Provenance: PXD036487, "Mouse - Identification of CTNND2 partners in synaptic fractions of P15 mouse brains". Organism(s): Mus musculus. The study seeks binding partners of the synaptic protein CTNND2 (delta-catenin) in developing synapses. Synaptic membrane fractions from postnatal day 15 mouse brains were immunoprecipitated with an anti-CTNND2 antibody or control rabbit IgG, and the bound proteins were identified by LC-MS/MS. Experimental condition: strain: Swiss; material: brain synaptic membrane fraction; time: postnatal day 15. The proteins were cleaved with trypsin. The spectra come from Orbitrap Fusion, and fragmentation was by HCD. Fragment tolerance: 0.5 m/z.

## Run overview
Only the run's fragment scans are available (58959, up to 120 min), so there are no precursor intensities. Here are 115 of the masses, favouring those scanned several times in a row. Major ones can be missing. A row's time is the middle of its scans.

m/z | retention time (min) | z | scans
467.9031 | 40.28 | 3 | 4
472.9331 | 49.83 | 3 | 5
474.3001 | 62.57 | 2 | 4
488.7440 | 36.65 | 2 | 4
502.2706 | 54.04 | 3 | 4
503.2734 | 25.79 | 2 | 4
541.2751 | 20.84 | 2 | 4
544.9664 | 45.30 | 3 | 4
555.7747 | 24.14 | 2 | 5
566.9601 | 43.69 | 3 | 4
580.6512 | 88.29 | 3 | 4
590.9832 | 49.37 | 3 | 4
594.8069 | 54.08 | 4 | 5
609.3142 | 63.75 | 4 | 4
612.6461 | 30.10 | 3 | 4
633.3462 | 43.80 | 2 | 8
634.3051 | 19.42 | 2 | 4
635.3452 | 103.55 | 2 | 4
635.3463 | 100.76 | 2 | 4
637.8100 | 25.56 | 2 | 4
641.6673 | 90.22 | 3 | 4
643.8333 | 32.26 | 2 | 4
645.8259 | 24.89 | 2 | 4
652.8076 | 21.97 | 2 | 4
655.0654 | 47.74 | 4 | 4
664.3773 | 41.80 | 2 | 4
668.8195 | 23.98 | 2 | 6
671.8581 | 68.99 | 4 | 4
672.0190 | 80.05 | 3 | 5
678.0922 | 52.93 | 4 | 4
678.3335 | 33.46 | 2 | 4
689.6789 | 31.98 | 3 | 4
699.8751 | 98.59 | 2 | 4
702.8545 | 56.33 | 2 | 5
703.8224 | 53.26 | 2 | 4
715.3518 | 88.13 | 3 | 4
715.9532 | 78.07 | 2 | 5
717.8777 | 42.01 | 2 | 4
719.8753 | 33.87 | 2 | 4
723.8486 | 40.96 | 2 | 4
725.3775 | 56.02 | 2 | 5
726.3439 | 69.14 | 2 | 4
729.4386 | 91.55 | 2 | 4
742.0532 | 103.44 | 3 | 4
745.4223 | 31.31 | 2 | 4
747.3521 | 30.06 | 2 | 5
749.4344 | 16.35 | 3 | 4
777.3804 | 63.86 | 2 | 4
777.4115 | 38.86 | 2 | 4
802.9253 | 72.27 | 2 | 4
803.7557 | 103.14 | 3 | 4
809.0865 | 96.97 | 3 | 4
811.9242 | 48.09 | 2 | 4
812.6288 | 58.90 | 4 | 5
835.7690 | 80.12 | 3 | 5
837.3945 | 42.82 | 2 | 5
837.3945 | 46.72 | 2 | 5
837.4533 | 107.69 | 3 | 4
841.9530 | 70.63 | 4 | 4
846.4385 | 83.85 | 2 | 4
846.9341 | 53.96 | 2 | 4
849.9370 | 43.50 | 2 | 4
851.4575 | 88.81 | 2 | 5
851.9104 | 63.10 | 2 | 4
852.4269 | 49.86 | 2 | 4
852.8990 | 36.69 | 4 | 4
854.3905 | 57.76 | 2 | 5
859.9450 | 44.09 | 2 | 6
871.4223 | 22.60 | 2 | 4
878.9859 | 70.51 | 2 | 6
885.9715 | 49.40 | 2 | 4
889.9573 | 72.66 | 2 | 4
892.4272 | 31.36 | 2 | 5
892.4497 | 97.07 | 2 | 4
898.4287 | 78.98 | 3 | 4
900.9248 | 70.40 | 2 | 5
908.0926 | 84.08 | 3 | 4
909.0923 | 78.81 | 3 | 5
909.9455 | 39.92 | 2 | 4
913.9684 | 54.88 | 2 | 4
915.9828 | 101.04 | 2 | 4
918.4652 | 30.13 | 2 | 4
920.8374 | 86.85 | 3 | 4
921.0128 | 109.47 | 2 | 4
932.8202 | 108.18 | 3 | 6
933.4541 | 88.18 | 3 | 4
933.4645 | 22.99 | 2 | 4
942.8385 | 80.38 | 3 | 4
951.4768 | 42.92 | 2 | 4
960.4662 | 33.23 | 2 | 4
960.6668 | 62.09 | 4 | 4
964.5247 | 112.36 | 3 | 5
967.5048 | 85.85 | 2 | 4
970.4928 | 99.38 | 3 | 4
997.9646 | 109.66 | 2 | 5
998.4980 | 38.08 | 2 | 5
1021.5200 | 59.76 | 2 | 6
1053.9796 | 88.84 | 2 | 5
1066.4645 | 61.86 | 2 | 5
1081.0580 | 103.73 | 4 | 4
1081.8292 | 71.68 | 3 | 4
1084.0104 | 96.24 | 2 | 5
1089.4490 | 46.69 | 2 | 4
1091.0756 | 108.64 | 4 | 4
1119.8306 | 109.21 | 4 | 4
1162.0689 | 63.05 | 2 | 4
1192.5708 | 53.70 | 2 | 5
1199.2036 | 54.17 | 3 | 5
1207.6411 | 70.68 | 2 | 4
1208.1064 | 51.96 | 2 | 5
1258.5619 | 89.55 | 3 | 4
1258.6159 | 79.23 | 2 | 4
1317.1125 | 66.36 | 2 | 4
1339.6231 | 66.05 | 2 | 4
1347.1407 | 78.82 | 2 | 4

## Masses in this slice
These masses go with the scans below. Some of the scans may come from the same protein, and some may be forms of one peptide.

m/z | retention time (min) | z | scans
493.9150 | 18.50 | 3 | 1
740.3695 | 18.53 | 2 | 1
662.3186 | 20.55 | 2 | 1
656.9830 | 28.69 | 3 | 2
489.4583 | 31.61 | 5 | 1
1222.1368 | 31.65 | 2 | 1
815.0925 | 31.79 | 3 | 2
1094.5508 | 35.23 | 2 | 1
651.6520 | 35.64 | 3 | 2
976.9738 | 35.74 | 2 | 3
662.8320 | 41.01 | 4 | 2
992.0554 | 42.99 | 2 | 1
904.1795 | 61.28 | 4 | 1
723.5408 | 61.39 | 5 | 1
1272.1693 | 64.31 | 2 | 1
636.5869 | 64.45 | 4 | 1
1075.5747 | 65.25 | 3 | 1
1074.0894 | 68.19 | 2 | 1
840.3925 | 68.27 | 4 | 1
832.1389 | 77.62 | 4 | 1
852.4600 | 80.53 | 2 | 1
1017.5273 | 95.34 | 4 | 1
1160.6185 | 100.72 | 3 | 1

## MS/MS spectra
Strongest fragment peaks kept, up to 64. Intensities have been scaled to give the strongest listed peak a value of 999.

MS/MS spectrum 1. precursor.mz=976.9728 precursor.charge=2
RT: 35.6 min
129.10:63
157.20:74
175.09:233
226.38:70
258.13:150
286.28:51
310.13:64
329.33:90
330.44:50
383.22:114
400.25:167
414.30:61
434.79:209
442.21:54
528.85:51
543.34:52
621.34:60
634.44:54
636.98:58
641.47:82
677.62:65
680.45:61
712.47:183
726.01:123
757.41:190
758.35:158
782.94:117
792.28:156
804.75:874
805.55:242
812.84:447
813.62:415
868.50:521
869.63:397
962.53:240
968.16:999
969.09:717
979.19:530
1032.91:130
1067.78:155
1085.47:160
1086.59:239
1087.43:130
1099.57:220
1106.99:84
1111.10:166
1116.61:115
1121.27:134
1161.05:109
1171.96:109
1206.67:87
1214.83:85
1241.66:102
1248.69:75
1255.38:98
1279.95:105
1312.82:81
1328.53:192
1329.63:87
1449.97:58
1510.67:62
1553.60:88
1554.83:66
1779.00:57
Matched peaks: 175.09 (y1); 400.25 (y3); 712.47 (y6); 868.50 (y7); 636.98 (y11 2+); 680.45 (y12 2+); 812.84 (y15 2+); 258.13 (b2); 329.33 (b3); 1085.47 (b11); 1241.66 (b12); 621.34 (b12 2+); 1328.53 (b13); 1553.60 (b15); 1779.00 (b17); 157.20 (y1-H2O); 286.28 (y2-NH3); 383.22 (y3-NH3); 1510.67 (y14-NH3); 968.16 (prec-H2O 2+); 1329.63 (b13 isotope)
Suggested sequence: AWAPPASSMADRSPQPQR
Confidence in the match: 99%
Other possibilities: -
Protein: Synaptopodin (Synpo, Q8CC35)

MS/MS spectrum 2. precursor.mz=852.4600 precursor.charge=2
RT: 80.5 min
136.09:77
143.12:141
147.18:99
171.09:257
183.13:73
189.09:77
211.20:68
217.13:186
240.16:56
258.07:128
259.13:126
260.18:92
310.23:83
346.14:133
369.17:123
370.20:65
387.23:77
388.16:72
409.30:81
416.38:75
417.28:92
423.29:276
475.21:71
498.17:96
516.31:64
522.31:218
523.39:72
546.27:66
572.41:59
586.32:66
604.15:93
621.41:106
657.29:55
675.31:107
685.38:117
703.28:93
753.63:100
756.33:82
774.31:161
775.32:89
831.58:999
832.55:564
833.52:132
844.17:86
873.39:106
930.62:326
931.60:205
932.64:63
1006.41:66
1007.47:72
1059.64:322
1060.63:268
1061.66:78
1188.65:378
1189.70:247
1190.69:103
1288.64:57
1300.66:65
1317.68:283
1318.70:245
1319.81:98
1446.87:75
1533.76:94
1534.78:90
Matched peaks: 147.18 (y1); 260.18 (y2); 423.29 (y3); 522.31 (y4); 621.41 (y5); 831.58 (y7); 416.38 (y7 2+); 930.62 (y8); 1059.64 (y9); 1188.65 (y10); 1317.68 (y11); 1446.87 (y12); 1533.76 (y13); 171.09 (b2); 258.07 (b3); 387.23 (b4); 516.31 (b5); 774.31 (b7); 873.39 (b8); 1300.66 (y11-NH3); 240.16 (b3-H2O); 369.17 (b4-H2O); 498.17 (b5-H2O); 756.33 (b7-H2O); 143.12 (a2); 136.09 (imm Y); 523.39 (y4 isotope); 775.32 (b7 isotope); 832.55 (y7 isotope); 931.60 (y8 isotope); 1060.63 (y9 isotope); 1189.70 (y10 isotope); 1318.70 (y11 isotope); 1534.78 (y13 isotope)
Suggested sequence: VASEEEEVPLVVYLK
Confidence in the match: 99%
Other possibilities: -
Protein: Synaptopodin (Synpo, Q8CC35)

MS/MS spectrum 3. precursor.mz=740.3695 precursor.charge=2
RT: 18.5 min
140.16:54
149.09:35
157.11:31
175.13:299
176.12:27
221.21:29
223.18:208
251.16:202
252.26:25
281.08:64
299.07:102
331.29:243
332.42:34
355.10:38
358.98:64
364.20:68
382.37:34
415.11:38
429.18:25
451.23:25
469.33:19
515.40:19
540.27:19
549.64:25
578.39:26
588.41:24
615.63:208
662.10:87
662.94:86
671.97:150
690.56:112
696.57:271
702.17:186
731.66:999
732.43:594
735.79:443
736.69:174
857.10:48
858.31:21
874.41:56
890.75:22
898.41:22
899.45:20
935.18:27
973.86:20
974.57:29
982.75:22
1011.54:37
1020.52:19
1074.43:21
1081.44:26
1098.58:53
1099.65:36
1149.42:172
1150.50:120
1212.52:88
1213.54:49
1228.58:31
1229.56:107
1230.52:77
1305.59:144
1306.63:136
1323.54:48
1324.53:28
Matched peaks: 175.13 (y1); 331.29 (y2); 690.56 (y5); 874.41 (y7); 1011.54 (y8); 1098.58 (y9); 1229.56 (y10); 615.63 (y10 2+); 671.97 (y11 2+); 251.16 (b2); 469.33 (b4); 1020.52 (b9); 1149.42 (b10); 1305.59 (b11); 157.11 (y1-H2O); 1081.44 (y9-NH3); 1212.52 (y10-NH3); 364.20 (b3-H2O); 451.23 (b4-H2O); 588.41 (b5-H2O); 223.18 (a2); 578.39 (a5); 731.66 (prec-H2O 2+); 1099.65 (y9 isotope); 1150.50 (b10 isotope); 1213.54 (y10-NH3 isotope); 1230.52 (y10 isotope); 1306.63 (b11 isotope)
Suggested sequence: HIMSHSPMVERR
Confidence in the match: 99%
Other possibilities: -
Protein: a variant or close relative of Synaptopodin (Synpo, Q8CC35)

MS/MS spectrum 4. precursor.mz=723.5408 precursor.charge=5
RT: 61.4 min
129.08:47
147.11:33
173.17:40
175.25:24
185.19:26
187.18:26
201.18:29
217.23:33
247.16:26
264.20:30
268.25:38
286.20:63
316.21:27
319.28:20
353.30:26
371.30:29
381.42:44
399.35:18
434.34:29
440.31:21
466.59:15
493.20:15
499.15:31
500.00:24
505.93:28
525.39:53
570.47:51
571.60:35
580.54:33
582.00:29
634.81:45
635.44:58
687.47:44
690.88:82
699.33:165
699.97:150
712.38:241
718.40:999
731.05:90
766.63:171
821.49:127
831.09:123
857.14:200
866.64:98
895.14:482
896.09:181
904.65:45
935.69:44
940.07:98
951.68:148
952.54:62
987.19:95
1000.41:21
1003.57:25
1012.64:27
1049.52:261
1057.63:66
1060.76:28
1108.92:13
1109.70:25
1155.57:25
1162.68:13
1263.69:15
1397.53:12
Matched peaks: 175.25 (y1); 687.47 (y11 2+); 731.05 (y12 2+); 766.63 (y13 2+); 831.09 (y14 2+); 866.64 (y15 2+); 895.14 (y16 2+); 951.68 (y17 2+); 987.19 (y18 2+); 1060.76 (y19 2+); 440.31 (b8 2+); 505.93 (b9 2+); 570.47 (b10 2+); 1397.53 (b12); 699.33 (b12 2+); 821.49 (b14 2+); 857.14 (b15 2+)
Suggested sequence: QRDHGEVGMEEEPFALGAEASNFQQEPIARDR
Confidence in the match: 99%
Other possibilities: -
Protein: Synaptopodin (Synpo, Q8CC35)

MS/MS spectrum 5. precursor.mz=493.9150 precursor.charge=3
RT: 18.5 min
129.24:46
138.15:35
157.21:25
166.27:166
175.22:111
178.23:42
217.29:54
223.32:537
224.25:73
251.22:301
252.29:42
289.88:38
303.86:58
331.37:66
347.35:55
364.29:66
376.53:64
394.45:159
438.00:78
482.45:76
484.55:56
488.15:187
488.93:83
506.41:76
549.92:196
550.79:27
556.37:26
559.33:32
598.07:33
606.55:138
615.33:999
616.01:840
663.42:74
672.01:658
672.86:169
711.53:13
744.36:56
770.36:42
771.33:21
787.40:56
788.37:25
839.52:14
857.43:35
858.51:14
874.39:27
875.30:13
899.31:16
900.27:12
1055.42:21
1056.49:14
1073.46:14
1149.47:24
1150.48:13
The same neutral mass as scan 3, at another charge and at about the same time. The peaks in common include that scan's b2, b10, y1, y2, y7, y10 2+ and y11 2+.
Matched peaks: 175.22 (y1); 331.37 (y2); 166.27 (y2 2+); 559.33 (y4); 787.40 (y6); 394.45 (y6 2+); 874.39 (y7); 438.00 (y7 2+); 506.41 (y8 2+); 549.92 (y9 2+); 615.33 (y10 2+); 672.01 (y11 2+); 251.22 (b2); 303.86 (b5 2+); 347.35 (b6 2+); 1149.47 (b10); 157.21 (y1-H2O); 364.29 (b3-H2O); 223.32 (a2); 606.55 (b5 or y10-H2O 2+); 488.15 (prec-H2O 3+); 788.37 (y6 isotope); 875.30 (y7 isotope); 1150.48 (b10 isotope)
Suggested sequence: HIMSHSPMVERR
Confidence in the match: 99%
Other possibilities: -
Protein: a variant or close relative of Synaptopodin (Synpo, Q8CC35)

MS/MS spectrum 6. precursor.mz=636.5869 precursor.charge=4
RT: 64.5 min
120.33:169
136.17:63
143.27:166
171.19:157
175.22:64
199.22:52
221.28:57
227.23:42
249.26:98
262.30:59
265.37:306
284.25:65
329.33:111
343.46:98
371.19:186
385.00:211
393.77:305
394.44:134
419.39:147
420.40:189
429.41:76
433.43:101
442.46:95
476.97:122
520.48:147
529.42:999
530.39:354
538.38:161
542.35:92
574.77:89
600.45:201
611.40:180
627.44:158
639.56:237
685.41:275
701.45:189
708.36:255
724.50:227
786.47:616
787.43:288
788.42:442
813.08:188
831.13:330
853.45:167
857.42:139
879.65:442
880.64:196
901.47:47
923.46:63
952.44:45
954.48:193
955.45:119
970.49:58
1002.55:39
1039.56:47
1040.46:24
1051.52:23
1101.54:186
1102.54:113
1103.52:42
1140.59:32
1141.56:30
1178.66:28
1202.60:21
Matched peaks: 175.22 (y1); 262.30 (y2); 529.42 (y5); 265.37 (y5 2+); 600.45 (y6); 701.45 (y7); 788.42 (y8); 901.47 (y9); 1002.55 (y10); 1202.60 (y12); 831.13 (y16 2+); 879.65 (y17 2+); 538.38 (b5); 685.41 (b6); 343.46 (b6 2+); 786.47 (b7); 393.77 (b7 2+); 442.46 (b8 2+); 1178.66 (b11); 1051.52 (y20-H2O 2+); 813.08 (b15-H2O 2+); 136.17 (imm Y); 530.39 (y5 isotope); 787.43 (b7 isotope)
Suggested sequence: RPLGNFTPPPTYAETLSTAPVASR
Confidence in the match: 99%
Other possibilities: -
Protein: Synaptopodin (Synpo, Q8CC35)

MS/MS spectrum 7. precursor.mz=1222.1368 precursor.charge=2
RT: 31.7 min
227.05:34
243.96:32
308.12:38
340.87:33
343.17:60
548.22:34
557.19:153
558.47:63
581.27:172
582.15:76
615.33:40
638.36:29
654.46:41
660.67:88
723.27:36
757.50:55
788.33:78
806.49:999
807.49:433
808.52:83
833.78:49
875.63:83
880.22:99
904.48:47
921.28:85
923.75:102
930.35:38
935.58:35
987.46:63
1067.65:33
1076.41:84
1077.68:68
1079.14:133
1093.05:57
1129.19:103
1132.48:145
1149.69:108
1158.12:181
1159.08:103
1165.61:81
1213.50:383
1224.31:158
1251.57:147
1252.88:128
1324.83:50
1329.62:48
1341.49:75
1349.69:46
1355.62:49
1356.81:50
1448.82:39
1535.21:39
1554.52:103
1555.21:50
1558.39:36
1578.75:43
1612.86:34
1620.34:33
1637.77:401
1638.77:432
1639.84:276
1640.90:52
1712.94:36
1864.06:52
Matched peaks: 581.27 (y5); 806.49 (y7); 921.28 (y8); 1355.62 (y12); 343.17 (b3); 1251.57 (b11); 1637.77 (b15); 788.33 (y7-H2O); 904.48 (y8-NH3); 1213.50 (prec-H2O 2+); 582.15 (y5 isotope); 807.49 (y7 isotope); 1356.81 (y12 isotope); 1638.77 (b15 isotope)
Suggested sequence: VRSPPSYSTLYPSSDPKPSHLK
Confidence in the match: 90%
Other possibilities: -
Protein: Synaptopodin (Synpo, Q8CC35)

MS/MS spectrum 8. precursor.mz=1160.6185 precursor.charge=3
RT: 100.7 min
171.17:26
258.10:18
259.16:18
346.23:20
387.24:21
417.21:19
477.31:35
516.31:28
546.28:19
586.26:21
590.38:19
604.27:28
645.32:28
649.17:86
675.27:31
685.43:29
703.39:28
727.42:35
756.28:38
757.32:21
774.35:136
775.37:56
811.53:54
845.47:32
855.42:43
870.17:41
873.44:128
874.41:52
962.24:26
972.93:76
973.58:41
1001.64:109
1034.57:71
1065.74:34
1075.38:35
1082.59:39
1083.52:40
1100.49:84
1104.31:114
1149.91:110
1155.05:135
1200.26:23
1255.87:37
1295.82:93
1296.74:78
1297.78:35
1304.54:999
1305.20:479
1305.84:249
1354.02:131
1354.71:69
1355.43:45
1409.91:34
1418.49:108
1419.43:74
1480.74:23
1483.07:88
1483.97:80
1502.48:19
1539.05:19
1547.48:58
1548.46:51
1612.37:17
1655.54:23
Compared with scan 2, this peptide measures about 1775.93 Da heavier. Recurring here: scan 2's b2, b3, b4, b5, b7 and b8. Moved by the same mass, divided by the ion's charge: that scan's y7 2+ to 1304.54 (y24 2+ here).
Matched peaks: 477.31 (y4); 590.38 (y5); 727.42 (y6); 1082.59 (y10); 649.17 (y12 2+); 1409.91 (y13); 1480.74 (y14); 962.24 (y18 2+); 1100.49 (y20 2+); 1149.91 (y21 2+); 1255.87 (y23 2+); 1304.54 (y24 2+); 1354.02 (y25 2+); 1418.49 (y26 2+); 1483.07 (y27 2+); 1547.48 (y28 2+); 1655.54 (y30 2+); 1104.31 (y30 3+); 171.17 (b2); 258.10 (b3); 387.24 (b4); 516.31 (b5); 645.32 (b6); 774.35 (b7); 873.44 (b8); 1083.52 (b10); 756.28 (b7-H2O); 855.42 (b8-H2O); 845.47 (a8); 1155.05 (prec-H2O 3+); 757.32 (b7-H2O isotope); 775.37 (b7 isotope); 874.41 (b8 isotope)
Suggested sequence: VASEEEEVPLVVYLKENAALLTANGLHLSQSR
Confidence in the match: 99%
Other possibilities: -
Protein: Synaptopodin (Synpo, Q8CC35)

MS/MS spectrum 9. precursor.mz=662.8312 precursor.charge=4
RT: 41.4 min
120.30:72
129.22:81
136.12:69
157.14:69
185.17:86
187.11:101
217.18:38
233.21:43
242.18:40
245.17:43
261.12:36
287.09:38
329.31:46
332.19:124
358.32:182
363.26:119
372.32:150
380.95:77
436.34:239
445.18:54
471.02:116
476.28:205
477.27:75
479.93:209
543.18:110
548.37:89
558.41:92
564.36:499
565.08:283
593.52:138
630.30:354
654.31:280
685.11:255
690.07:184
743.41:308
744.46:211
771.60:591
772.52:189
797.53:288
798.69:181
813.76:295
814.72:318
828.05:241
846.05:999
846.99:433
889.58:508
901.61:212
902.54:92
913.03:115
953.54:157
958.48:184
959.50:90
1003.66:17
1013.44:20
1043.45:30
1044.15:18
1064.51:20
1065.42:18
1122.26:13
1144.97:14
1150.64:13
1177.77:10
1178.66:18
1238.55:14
Matched peaks: 797.53 (y14 2+); 846.05 (y15 2+); 564.36 (y15 3+); 889.58 (y16 2+); 593.52 (y16 3+); 953.54 (y17 2+); 329.31 (b3); 287.09 (b5 2+); 630.30 (b6); 743.41 (b7); 372.32 (b7 2+); 436.34 (b8 2+); 958.48 (b9); 479.93 (b9 2+); 771.60 (b15 2+); 157.14 (y1-H2O); 120.30 (imm F); 959.50 (b9 isotope)
Suggested sequence: TARPFGIQSPGTSQIEQSPM[Oxidation]MGRR
Confidence in the match: 55%
Other possibilities: TARPFGIQSPGTSQIEQSPMM[Oxidation]GRR (prob. 35%)
Protein: Synaptopodin (Synpo, Q8CC35)

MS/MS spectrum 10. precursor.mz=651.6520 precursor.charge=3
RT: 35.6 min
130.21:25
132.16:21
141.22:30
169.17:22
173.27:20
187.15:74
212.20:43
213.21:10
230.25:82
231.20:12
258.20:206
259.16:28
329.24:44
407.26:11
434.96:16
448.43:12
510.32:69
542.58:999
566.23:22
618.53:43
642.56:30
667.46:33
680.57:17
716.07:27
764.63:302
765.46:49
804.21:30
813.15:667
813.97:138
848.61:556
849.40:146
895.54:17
The same neutral mass as scan 1, at another charge and at about the same time. The peaks in common include that scan's b2, b3 and y15 2+.
Matched peaks: 716.07 (y13 2+); 764.63 (y14 2+); 813.15 (y15 2+); 542.58 (y15 3+); 848.61 (y16 2+); 258.20 (b2); 329.24 (b3); 230.25 (a2)
Suggested sequence: AWAPPASSMADRSPQPQR
Confidence in the match: 90%
Other possibilities: -
Protein: Synaptopodin (Synpo, Q8CC35)

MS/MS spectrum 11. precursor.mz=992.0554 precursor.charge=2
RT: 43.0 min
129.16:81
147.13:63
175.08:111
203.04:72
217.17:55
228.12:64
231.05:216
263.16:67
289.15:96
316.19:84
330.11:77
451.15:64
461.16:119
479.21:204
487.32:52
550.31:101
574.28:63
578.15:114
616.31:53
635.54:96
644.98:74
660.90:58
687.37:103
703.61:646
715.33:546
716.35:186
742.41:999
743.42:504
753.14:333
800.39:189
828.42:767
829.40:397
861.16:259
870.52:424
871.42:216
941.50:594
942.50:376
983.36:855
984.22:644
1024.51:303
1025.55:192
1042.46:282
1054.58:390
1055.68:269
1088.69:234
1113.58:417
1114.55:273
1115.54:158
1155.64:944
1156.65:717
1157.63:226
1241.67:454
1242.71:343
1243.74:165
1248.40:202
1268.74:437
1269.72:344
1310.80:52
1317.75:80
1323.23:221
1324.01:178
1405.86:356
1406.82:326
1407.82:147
Matched peaks: 175.08 (y1); 289.15 (y2); 487.32 (y4); 574.28 (y5); 742.41 (y7); 870.52 (y8); 941.50 (y9); 1054.58 (y10); 1155.64 (y11); 1268.74 (y12); 1405.86 (y13); 703.61 (y13 2+); 753.14 (y14 2+); 861.16 (y16 2+); 263.16 (b2); 479.21 (b4); 578.15 (b5); 715.33 (b6); 828.42 (b7); 1042.46 (b9); 1113.58 (b10); 1241.67 (b11); 461.16 (b4-H2O); 1024.51 (b9-H2O); 660.90 (b12-H2O 2+); 451.15 (a4); 550.31 (a5); 687.37 (a6); 800.39 (a7); 1310.80 (a12); 983.36 (prec-H2O 2+); 716.35 (b6 isotope); 743.42 (y7 isotope); 829.40 (b7 isotope); 871.42 (y8 isotope); 942.50 (y9 isotope); 1025.55 (b9-H2O isotope); 1055.68 (y10 isotope); 1114.55 (b10 isotope); 1156.65 (y11 isotope); 1242.71 (b11 isotope); 1269.72 (y12 isotope); 1406.82 (y13 isotope)
Suggested sequence: VYSEVHLTLAKPASVVNR
Confidence in the match: 99%
Other possibilities: -
Protein: Synaptopodin (Synpo, Q8CC35)

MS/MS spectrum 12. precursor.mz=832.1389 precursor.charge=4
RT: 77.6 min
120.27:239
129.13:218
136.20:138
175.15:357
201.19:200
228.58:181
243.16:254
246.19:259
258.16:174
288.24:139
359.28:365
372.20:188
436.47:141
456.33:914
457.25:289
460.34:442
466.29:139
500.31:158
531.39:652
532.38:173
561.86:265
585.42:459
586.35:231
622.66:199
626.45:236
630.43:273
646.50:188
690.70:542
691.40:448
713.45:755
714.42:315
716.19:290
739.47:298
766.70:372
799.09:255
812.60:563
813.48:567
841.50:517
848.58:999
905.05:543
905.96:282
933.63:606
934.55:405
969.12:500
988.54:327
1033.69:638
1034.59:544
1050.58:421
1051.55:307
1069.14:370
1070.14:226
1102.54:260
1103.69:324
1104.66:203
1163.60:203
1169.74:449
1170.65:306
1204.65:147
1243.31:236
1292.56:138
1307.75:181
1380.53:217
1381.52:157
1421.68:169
Matched peaks: 175.15 (y1); 246.19 (y2); 359.28 (y3); 456.33 (y4); 585.42 (y5); 713.45 (y6); 841.50 (y7); 988.54 (y8); 561.86 (b10 2+); 626.45 (b11 2+); 1380.53 (b12); 739.47 (b13 2+); 848.58 (b15 2+); 905.05 (b16 2+); 933.63 (b17 2+); 622.66 (b17 3+); 969.12 (b18 2+); 646.50 (b18 3+); 1033.69 (b19 2+); 1069.14 (b20 2+); 1169.74 (b22 2+); 1243.31 (b23 2+); 1103.69 (b21-H2O 2+); 1102.54 (y9 or y20 2+); 120.27 (imm F); 457.25 (y4 isotope); 586.35 (y5 isotope); 714.42 (y6 isotope); 1381.52 (b12 isotope)
Suggested sequence: [Gln->pyro-Glu]-QRDHGEVGMEEEPFALGAEASNFQQEPIAR
Confidence in the match: 99%
Other possibilities: -
Protein: Synaptopodin (Synpo, Q8CC35)

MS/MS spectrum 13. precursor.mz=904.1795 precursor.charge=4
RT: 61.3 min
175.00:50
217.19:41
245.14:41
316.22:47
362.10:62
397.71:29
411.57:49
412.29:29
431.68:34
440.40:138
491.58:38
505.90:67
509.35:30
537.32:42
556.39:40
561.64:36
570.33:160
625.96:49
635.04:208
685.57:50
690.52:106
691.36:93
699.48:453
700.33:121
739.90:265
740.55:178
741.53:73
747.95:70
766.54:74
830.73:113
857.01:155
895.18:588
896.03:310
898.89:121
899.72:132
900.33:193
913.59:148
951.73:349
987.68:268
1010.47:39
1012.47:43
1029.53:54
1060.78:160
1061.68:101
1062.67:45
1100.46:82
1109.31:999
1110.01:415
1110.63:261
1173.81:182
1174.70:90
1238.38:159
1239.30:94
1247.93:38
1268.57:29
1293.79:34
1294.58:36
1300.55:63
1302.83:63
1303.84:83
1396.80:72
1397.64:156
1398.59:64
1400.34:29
The same neutral mass as scan 4, in a different charge state and at about the same time. Recurring here: that scan's b12, b12 2+, b15 2+, y1, y13 2+, y16 2+, y17 2+ and y19 2+.
Matched peaks: 175.00 (y1); 766.54 (y13 2+); 895.18 (y16 2+); 951.73 (y17 2+); 1060.78 (y19 2+); 1109.31 (y20 2+); 739.90 (y20 3+); 1173.81 (y21 2+); 1238.38 (y22 2+); 1302.83 (y23 2+); 1396.80 (y25 2+); 1110.63 (y30 3+); 537.32 (b4); 362.10 (b6 2+); 440.40 (b8 2+); 1010.47 (b9); 505.90 (b9 2+); 570.33 (b10 2+); 1268.57 (b11); 1397.64 (b12); 699.48 (b12 2+); 857.01 (b15 2+); 913.59 (b16 2+); 1293.79 (y23-H2O 2+); 509.35 (a4); 635.04 (b11 2+ or y17 3+); 899.72 (prec-H2O 4+); 1398.59 (b12 isotope)
Suggested sequence: QRDHGEVGMEEEPFALGAEASNFQQEPIARDR
Confidence in the match: 90%
Other possibilities: -
Protein: Synaptopodin (Synpo, Q8CC35)

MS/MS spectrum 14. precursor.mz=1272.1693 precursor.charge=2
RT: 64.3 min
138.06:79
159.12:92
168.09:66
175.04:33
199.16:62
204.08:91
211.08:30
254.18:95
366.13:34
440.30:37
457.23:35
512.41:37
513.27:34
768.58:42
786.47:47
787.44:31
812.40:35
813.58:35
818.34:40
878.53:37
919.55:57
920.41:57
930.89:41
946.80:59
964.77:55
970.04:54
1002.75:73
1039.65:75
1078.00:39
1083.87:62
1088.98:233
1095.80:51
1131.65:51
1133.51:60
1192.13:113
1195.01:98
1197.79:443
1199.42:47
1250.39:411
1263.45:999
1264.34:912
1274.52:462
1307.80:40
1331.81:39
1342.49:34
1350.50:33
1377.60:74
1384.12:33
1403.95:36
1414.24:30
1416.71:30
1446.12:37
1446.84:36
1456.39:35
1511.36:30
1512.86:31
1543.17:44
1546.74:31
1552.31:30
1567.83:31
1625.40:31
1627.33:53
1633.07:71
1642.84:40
The same neutral mass as scan 6, at another charge and at about the same time. Shared peaks include scan 6's b7, y1 and y10.
Matched peaks: 175.04 (y1); 1002.75 (y10); 1131.65 (y11); 1088.98 (y21 2+); 254.18 (b2); 786.47 (b7); 512.41 (y5-NH3); 1546.74 (y15-NH3); 768.58 (b7-H2O); 1263.45 (prec-H2O 2+); 787.44 (b7 isotope)
Suggested sequence: RPLGNFTPPPTYAETLSTAPVASR
Confidence in the match: 90%
Other possibilities: -
Protein: Synaptopodin (Synpo, Q8CC35)

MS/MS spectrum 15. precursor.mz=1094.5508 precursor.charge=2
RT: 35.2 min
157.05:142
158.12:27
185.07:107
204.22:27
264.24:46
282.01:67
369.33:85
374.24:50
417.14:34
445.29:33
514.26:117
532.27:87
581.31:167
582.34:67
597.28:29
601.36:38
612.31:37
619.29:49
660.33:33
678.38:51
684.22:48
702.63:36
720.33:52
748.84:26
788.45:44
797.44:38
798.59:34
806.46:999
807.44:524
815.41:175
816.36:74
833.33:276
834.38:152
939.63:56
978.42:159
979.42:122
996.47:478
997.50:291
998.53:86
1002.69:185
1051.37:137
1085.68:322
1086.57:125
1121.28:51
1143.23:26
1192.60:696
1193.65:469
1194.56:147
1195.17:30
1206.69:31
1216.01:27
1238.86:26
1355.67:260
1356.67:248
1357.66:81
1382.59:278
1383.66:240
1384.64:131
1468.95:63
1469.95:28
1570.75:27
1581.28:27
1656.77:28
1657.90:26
Relative to scan 7, this peptide measures about 255.17 Da lighter. Recurring here: scan 7's y5, y7 and y12. Moved by the same mass: that scan's b11 to 996.47 (b9 here), b15 to 1382.59 (b13 here).
Matched peaks: 581.31 (y5); 806.46 (y7); 1192.60 (y11); 1355.67 (y12); 678.38 (y12 2+); 1656.77 (y15); 1002.69 (y18 2+); 1051.37 (y19 2+); 185.07 (b2); 282.01 (b3); 369.33 (b4); 532.27 (b5); 619.29 (b6); 720.33 (b7); 833.33 (b8); 996.47 (b9); 1382.59 (b13); 788.45 (y7-H2O); 264.24 (b3-H2O); 514.26 (b5-H2O); 601.36 (b6-H2O); 815.41 (b8-H2O); 978.42 (b9-H2O); 157.05 (a2); 1085.68 (prec-H2O 2+); 582.34 (y5 isotope); 807.44 (y7 isotope); 834.38 (b8 isotope); 979.42 (b9-H2O isotope); 997.50 (b9 isotope); 1193.65 (y11 isotope); 1356.67 (y12 isotope); 1383.66 (b13 isotope); 1657.90 (y15 isotope)
Suggested sequence: SPPSYSTLYPSSDPKPSHLK
Confidence in the match: 99%
Other possibilities: -
Protein: Synaptopodin (Synpo, Q8CC35)

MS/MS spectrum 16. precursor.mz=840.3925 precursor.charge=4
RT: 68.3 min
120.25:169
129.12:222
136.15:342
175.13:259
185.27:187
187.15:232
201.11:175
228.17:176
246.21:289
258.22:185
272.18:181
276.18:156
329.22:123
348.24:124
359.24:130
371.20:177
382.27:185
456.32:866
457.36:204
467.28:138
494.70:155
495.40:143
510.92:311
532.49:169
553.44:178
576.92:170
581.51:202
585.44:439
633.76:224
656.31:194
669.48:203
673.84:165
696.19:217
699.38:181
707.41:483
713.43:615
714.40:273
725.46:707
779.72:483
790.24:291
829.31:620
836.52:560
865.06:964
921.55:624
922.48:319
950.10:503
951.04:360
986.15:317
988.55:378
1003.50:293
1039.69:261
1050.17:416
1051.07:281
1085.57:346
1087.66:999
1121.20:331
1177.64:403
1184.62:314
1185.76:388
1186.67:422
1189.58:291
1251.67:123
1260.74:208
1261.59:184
Compared with scan 12, the neutral mass is about 33.01 Da heavier. The peaks in common include that scan's y1, y2, y3, y4, y5, y6 and y8. Shifted by that mass, divided by the ion's charge: scan 12's b15 2+ to 865.06, b16 2+ to 921.55, b17 2+ to 950.10, b19 2+ to 1050.17, b20 2+ to 1085.57.
Matched peaks: 175.13 (y1); 246.21 (y2); 359.24 (y3); 456.32 (y4); 585.44 (y5); 713.43 (y6); 988.55 (y8); 494.70 (y8 2+); 1189.58 (y10); 1260.74 (y11); 707.41 (b12 2+); 829.31 (b14 2+); 865.06 (b15 2+); 921.55 (b16 2+); 950.10 (b17 2+); 1050.17 (b19 2+); 1085.57 (b20 2+); 228.17 (y2-H2O); 382.27 (b3-H2O); 633.76 (b17 3+ or b11-H2O 2+); 120.25 (imm F); 457.36 (y4 isotope); 714.40 (y6 isotope); 1261.59 (y11 isotope)
Suggested sequence: QRDHGEVGM[Oxidation]EEEPFALGAEASNFQQEPIAR
Confidence in the match: 90%
Other possibilities: -
Protein: Synaptopodin (Synpo, Q8CC35)

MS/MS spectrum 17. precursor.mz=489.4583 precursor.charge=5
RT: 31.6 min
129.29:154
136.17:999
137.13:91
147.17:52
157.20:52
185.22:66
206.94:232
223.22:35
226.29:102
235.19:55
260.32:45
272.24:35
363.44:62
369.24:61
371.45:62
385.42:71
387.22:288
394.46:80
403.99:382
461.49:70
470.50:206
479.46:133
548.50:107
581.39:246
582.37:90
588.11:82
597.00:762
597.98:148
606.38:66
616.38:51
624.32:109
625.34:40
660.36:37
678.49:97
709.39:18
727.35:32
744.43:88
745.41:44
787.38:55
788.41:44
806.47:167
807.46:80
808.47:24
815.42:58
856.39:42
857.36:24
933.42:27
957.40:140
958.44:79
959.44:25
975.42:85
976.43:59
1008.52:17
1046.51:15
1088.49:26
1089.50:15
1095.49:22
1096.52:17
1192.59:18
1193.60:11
Relative to scan 15, this peptide measures about 255.17 Da heavier. Shared peaks include that scan's y5, y7, y11 and y12 2+. Shifted by that mass: that scan's b4 to 624.32 (b6 here), b5 to 787.38 (b7 here), b7 to 975.42 (b9 here), b8 to 1088.49 (b10 here).
Matched peaks: 147.17 (y1); 260.32 (y2); 581.39 (y5); 709.39 (y6); 806.47 (y7); 403.99 (y7 2+); 461.49 (y8 2+); 1008.52 (y9); 1095.49 (y10); 548.50 (y10 2+); 1192.59 (y11); 597.00 (y11 2+); 678.49 (y12 2+); 624.32 (b6); 787.38 (b7); 394.46 (b7 2+); 975.42 (b9); 1088.49 (b10); 606.38 (b6-H2O); 856.39 (b8-H2O); 957.40 (b9-H2O); 588.11 (y11-H2O 2+ or y11-NH3 2+); 136.17 (imm Y); 582.37 (y5 isotope); 625.34 (b6 isotope); 807.46 (y7 isotope); 976.43 (b9 isotope); 1089.50 (b10 isotope); 1096.52 (y10 isotope); 1193.60 (y11 isotope)
Suggested sequence: VRSPPSYSTLYPSSDPKPSHLK
Confidence in the match: 99%
Other possibilities: -
Protein: Synaptopodin (Synpo, Q8CC35)

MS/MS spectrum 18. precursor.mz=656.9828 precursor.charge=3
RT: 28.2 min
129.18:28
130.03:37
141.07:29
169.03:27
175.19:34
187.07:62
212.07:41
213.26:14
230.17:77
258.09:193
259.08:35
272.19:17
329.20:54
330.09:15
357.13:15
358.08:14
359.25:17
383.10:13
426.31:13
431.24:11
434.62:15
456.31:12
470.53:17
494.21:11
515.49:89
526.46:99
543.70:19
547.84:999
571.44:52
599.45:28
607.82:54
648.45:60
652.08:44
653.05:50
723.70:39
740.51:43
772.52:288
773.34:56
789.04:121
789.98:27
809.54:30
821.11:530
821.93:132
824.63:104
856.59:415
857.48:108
Relative to scan 10, this peptide measures about 15.99 Da heavier. Shared peaks include that scan's b2 and b3. Moved by the same mass, divided by the ion's charge: scan 10's y13 2+ to 723.70, y14 2+ to 772.52, y15 2+ to 821.11, y15 3+ to 547.84, y16 2+ to 856.59.
Matched peaks: 175.19 (y1); 723.70 (y13 2+); 772.52 (y14 2+); 515.49 (y14 3+); 821.11 (y15 2+); 547.84 (y15 3+); 856.59 (y16 2+); 571.44 (y16 3+); 258.09 (b2); 329.20 (b3); 230.17 (a2)
Suggested sequence: AWAPPASSM[Oxidation]ADRSPQPQR
Confidence in the match: 90%
Other possibilities: -
Protein: Synaptopodin (Synpo, Q8CC35)

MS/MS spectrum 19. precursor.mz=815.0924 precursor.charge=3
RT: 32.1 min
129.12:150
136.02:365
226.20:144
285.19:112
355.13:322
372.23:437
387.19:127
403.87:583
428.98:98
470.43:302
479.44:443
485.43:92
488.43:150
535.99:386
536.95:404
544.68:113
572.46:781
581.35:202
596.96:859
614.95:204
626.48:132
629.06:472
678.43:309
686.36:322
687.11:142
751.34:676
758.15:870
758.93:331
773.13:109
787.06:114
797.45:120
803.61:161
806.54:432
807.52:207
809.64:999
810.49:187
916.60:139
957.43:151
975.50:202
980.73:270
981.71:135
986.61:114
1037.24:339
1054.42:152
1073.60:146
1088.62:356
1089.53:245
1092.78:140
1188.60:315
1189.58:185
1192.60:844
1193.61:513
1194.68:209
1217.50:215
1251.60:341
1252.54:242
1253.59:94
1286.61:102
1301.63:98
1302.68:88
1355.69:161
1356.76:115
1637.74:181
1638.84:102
The same neutral mass as scan 17, in a different charge state and at about the same time. Recurring here: scan 17's b9, b10, y5, y7, y7 2+, y11, y11 2+ and y12 2+.
Matched peaks: 581.35 (y5); 355.13 (y6 2+); 806.54 (y7); 403.87 (y7 2+); 1192.60 (y11); 596.96 (y11 2+); 1355.69 (y12); 678.43 (y12 2+); 975.50 (b9); 488.43 (b9 2+); 1088.62 (b10); 544.68 (b10 2+); 1251.60 (b11); 626.48 (b11 2+); 1637.74 (b15); 980.73 (b18 2+); 1092.78 (b20 2+); 957.43 (b9-H2O); 136.02 (imm Y); 807.52 (y7 isotope); 1089.53 (b10 isotope); 1193.61 (y11 isotope); 1252.54 (b11 isotope); 1356.76 (y12 isotope); 1638.84 (b15 isotope)
Suggested sequence: VRSPPSYSTLYPSSDPKPSHLK
Confidence in the match: 90%
Other possibilities: -
Protein: Synaptopodin (Synpo, Q8CC35)

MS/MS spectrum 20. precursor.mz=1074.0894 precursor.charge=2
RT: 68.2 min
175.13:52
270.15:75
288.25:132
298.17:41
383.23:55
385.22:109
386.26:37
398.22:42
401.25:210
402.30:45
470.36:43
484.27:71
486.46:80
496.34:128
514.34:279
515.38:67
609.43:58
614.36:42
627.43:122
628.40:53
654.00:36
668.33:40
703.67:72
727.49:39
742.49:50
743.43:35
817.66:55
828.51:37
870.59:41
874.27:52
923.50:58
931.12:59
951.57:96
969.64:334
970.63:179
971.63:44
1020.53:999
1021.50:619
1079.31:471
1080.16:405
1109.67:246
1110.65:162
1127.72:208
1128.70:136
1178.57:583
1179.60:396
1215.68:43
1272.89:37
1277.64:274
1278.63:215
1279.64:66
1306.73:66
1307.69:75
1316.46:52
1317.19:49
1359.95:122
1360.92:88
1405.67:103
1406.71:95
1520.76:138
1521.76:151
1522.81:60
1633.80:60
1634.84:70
Matched peaks: 668.33 (y6); 923.50 (y9); 1020.53 (y10); 1178.57 (y12); 1277.64 (y13); 1405.67 (y14); 1520.76 (y15); 1633.80 (y16); 817.66 (y16 2+); 288.25 (b3); 401.25 (b4); 514.34 (b5); 627.43 (b6); 742.49 (b7); 870.59 (b8); 969.64 (b9); 1127.72 (b11); 270.15 (b3-H2O); 383.23 (b4-H2O); 496.34 (b5-H2O); 609.43 (b6-H2O); 951.57 (b9-H2O); 1109.67 (b11-H2O); 486.46 (a5); 402.30 (b4 isotope); 515.38 (b5 isotope); 628.40 (b6 isotope); 970.63 (b9 isotope); 1021.50 (y10 isotope); 1128.70 (b11 isotope); 1179.60 (y12 isotope); 1278.63 (y13 isotope); 1406.71 (y14 isotope); 1521.76 (y15 isotope); 1634.84 (y16 isotope)
Suggested sequence: SSILLIDKVSAPPSAASTFSR
Confidence in the match: 99%
Other possibilities: -
Protein: Synaptopodin (Synpo, Q8CC35)

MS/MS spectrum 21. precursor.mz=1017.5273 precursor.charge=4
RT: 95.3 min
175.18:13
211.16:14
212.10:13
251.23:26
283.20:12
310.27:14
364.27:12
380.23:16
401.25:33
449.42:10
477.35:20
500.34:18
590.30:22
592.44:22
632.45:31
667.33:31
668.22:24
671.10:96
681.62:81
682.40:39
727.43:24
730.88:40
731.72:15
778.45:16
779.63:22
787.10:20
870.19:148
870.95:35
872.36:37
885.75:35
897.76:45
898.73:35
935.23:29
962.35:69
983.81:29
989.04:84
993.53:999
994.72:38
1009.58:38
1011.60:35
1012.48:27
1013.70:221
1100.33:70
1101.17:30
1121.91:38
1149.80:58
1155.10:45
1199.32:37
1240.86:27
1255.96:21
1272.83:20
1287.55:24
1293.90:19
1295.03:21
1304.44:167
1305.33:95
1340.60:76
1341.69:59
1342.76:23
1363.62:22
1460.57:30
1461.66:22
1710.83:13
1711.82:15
Relative to scan 8, the neutral mass is about 587.25 Da heavier. The peaks in common include scan 8's y4, y6, y20 2+, y21 2+, y23 2+ and y24 2+. Shifted by that mass: that scan's b8 to 1460.57 (b12 here).
Matched peaks: 175.18 (y1); 477.35 (y4); 727.43 (y6); 1011.60 (y9); 592.44 (y11 2+); 1100.33 (y20 2+); 1149.80 (y21 2+); 1199.32 (y22 2+); 1255.96 (y23 2+); 1304.44 (y24 2+); 870.19 (y24 3+); 989.04 (y27 3+); 251.23 (b2); 380.23 (b3); 1460.57 (b12); 779.63 (b13 2+); 935.23 (b16 2+); 1009.58 (y19-H2O 2+); 632.45 (b11-H3PO4 2+); 681.62 (b11 2+ or b12-H3PO4 2+); 1012.48 (y9 isotope); 1461.66 (b12 isotope)
Suggested sequence: HLEKVAS[Phospho]EEEEVPLVVYLKENAALLTANGLHLSQSR
Confidence in the match: 85%
Other possibilities: -
Protein: Synaptopodin (Synpo, Q8CC35)

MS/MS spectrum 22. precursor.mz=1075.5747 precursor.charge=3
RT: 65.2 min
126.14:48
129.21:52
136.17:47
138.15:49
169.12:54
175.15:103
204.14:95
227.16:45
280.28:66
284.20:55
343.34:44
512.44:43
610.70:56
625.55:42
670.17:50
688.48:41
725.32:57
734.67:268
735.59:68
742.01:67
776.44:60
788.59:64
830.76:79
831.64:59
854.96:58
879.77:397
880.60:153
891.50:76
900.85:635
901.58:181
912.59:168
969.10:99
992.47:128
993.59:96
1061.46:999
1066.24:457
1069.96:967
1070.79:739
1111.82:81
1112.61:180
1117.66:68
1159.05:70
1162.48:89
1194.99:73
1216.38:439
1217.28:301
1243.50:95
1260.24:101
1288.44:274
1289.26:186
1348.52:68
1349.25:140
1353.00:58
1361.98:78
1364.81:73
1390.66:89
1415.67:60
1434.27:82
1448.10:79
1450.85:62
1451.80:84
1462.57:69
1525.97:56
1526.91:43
Against scan 6, the neutral mass is about 681.38 Da heavier. Shared peaks include that scan's y1, y8, y9 and y17 2+. Shifted by that mass, divided by the ion's charge: that scan's b7 2+ to 734.67 (b13 2+ here).
Matched peaks: 175.15 (y1); 788.59 (y8); 901.58 (y9); 879.77 (y17 2+); 900.85 (y25 3+); 284.20 (b3); 734.67 (b13 2+); 1111.82 (b20 2+); 1162.48 (b21 2+); 1525.97 (b29 2+); 1450.85 (b13-NH3); 1069.96 (prec-H2O 3+); 136.17 (imm Y)
Suggested sequence: SPVLERRPLGNFTPPPTYAETLSTAPVASR
Confidence in the match: 90%
Other possibilities: -
Protein: Synaptopodin (Synpo, Q8CC35)

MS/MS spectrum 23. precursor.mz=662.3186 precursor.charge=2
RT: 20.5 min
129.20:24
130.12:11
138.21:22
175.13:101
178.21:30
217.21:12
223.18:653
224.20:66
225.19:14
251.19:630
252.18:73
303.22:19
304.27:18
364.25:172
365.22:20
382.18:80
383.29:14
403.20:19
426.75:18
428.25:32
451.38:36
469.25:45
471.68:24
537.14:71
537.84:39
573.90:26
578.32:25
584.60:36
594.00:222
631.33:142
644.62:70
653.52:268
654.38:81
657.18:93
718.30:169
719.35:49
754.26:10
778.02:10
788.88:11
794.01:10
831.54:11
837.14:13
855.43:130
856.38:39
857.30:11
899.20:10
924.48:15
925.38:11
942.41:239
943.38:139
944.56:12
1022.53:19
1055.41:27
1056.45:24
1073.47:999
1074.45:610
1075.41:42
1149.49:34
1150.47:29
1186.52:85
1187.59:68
Compared with scan 5, the neutral mass is about 156.10 Da lighter. The peaks in common include that scan's b2, b10 and y1. Shifted by that mass, divided by the ion's charge: that scan's y4 to 403.20 (y3 here), y6 to 631.33 (y5 here), y7 to 718.30 (y6 here), y8 2+ to 428.25 (y7 2+ here), y9 2+ to 471.68 (y8 2+ here).
Matched peaks: 175.13 (y1); 403.20 (y3); 631.33 (y5); 718.30 (y6); 855.43 (y7); 428.25 (y7 2+); 942.41 (y8); 471.68 (y8 2+); 1073.47 (y9); 1186.52 (y10); 594.00 (y10 2+); 251.19 (b2); 382.18 (b3); 469.25 (b4); 1149.49 (b10); 924.48 (y8-H2O); 1055.41 (y9-H2O); 364.25 (b3-H2O); 223.18 (a2); 578.32 (a5); 653.52 (prec-H2O 2+); 365.22 (b3-H2O isotope); 383.29 (b3 isotope); 719.35 (y6 isotope); 856.38 (y7 isotope); 943.38 (y8 isotope); 1074.45 (y9 isotope); 1150.47 (b10 isotope); 1187.59 (y10 isotope)
Suggested sequence: HIMSHSPMVER
Confidence in the match: 99%
Other possibilities: -
Protein: a variant or close relative of Synaptopodin (Synpo, Q8CC35)

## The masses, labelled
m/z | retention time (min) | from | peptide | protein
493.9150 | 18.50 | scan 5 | HIMSHSPMVERR | a variant or close relative of Synpo
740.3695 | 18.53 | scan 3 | HIMSHSPMVERR | a variant or close relative of Synpo
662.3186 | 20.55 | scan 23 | HIMSHSPMVER | a variant or close relative of Synpo
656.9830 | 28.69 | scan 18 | AWAPPASSM[Oxidation]ADRSPQPQR | Synpo
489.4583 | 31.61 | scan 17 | VRSPPSYSTLYPSSDPKPSHLK | Synpo
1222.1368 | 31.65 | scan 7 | VRSPPSYSTLYPSSDPKPSHLK | Synpo
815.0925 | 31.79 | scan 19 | VRSPPSYSTLYPSSDPKPSHLK | Synpo
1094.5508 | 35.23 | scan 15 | SPPSYSTLYPSSDPKPSHLK | Synpo
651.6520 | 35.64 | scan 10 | AWAPPASSMADRSPQPQR | Synpo
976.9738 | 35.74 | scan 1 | AWAPPASSMADRSPQPQR | Synpo
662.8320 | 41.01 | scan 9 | TARPFGIQSPGTSQIEQSPM[Oxidation]MGRR (site uncertain) | Synpo
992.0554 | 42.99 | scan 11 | VYSEVHLTLAKPASVVNR | Synpo
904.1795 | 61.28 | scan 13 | QRDHGEVGMEEEPFALGAEASNFQQEPIARDR | Synpo
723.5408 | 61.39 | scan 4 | QRDHGEVGMEEEPFALGAEASNFQQEPIARDR | Synpo
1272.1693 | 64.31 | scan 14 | RPLGNFTPPPTYAETLSTAPVASR | Synpo
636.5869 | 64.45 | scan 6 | RPLGNFTPPPTYAETLSTAPVASR | Synpo
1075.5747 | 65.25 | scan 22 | SPVLERRPLGNFTPPPTYAETLSTAPVASR | Synpo
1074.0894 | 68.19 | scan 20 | SSILLIDKVSAPPSAASTFSR | Synpo
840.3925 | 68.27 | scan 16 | QRDHGEVGM[Oxidation]EEEPFALGAEASNFQQEPIAR | Synpo
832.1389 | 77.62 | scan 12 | [Gln->pyro-Glu]-QRDHGEVGMEEEPFALGAEASNFQQEPIAR | Synpo
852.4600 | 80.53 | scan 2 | VASEEEEVPLVVYLK | Synpo
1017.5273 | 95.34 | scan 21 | HLEKVAS[Phospho]EEEEVPLVVYLKENAALLTANGLHLSQSR | Synpo
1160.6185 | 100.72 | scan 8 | VASEEEEVPLVVYLKENAALLTANGLHLSQSR | Synpo

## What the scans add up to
- Scans 1, 2, 3, 4, 5, 6, 7, 8, 9, 10, 11, 12, 13, 14, 15, 16, 17, 18, 19, 20, 21, 22 and 23: 15 peptides of Synaptopodin (Synpo, Q8CC35) or of its close relatives.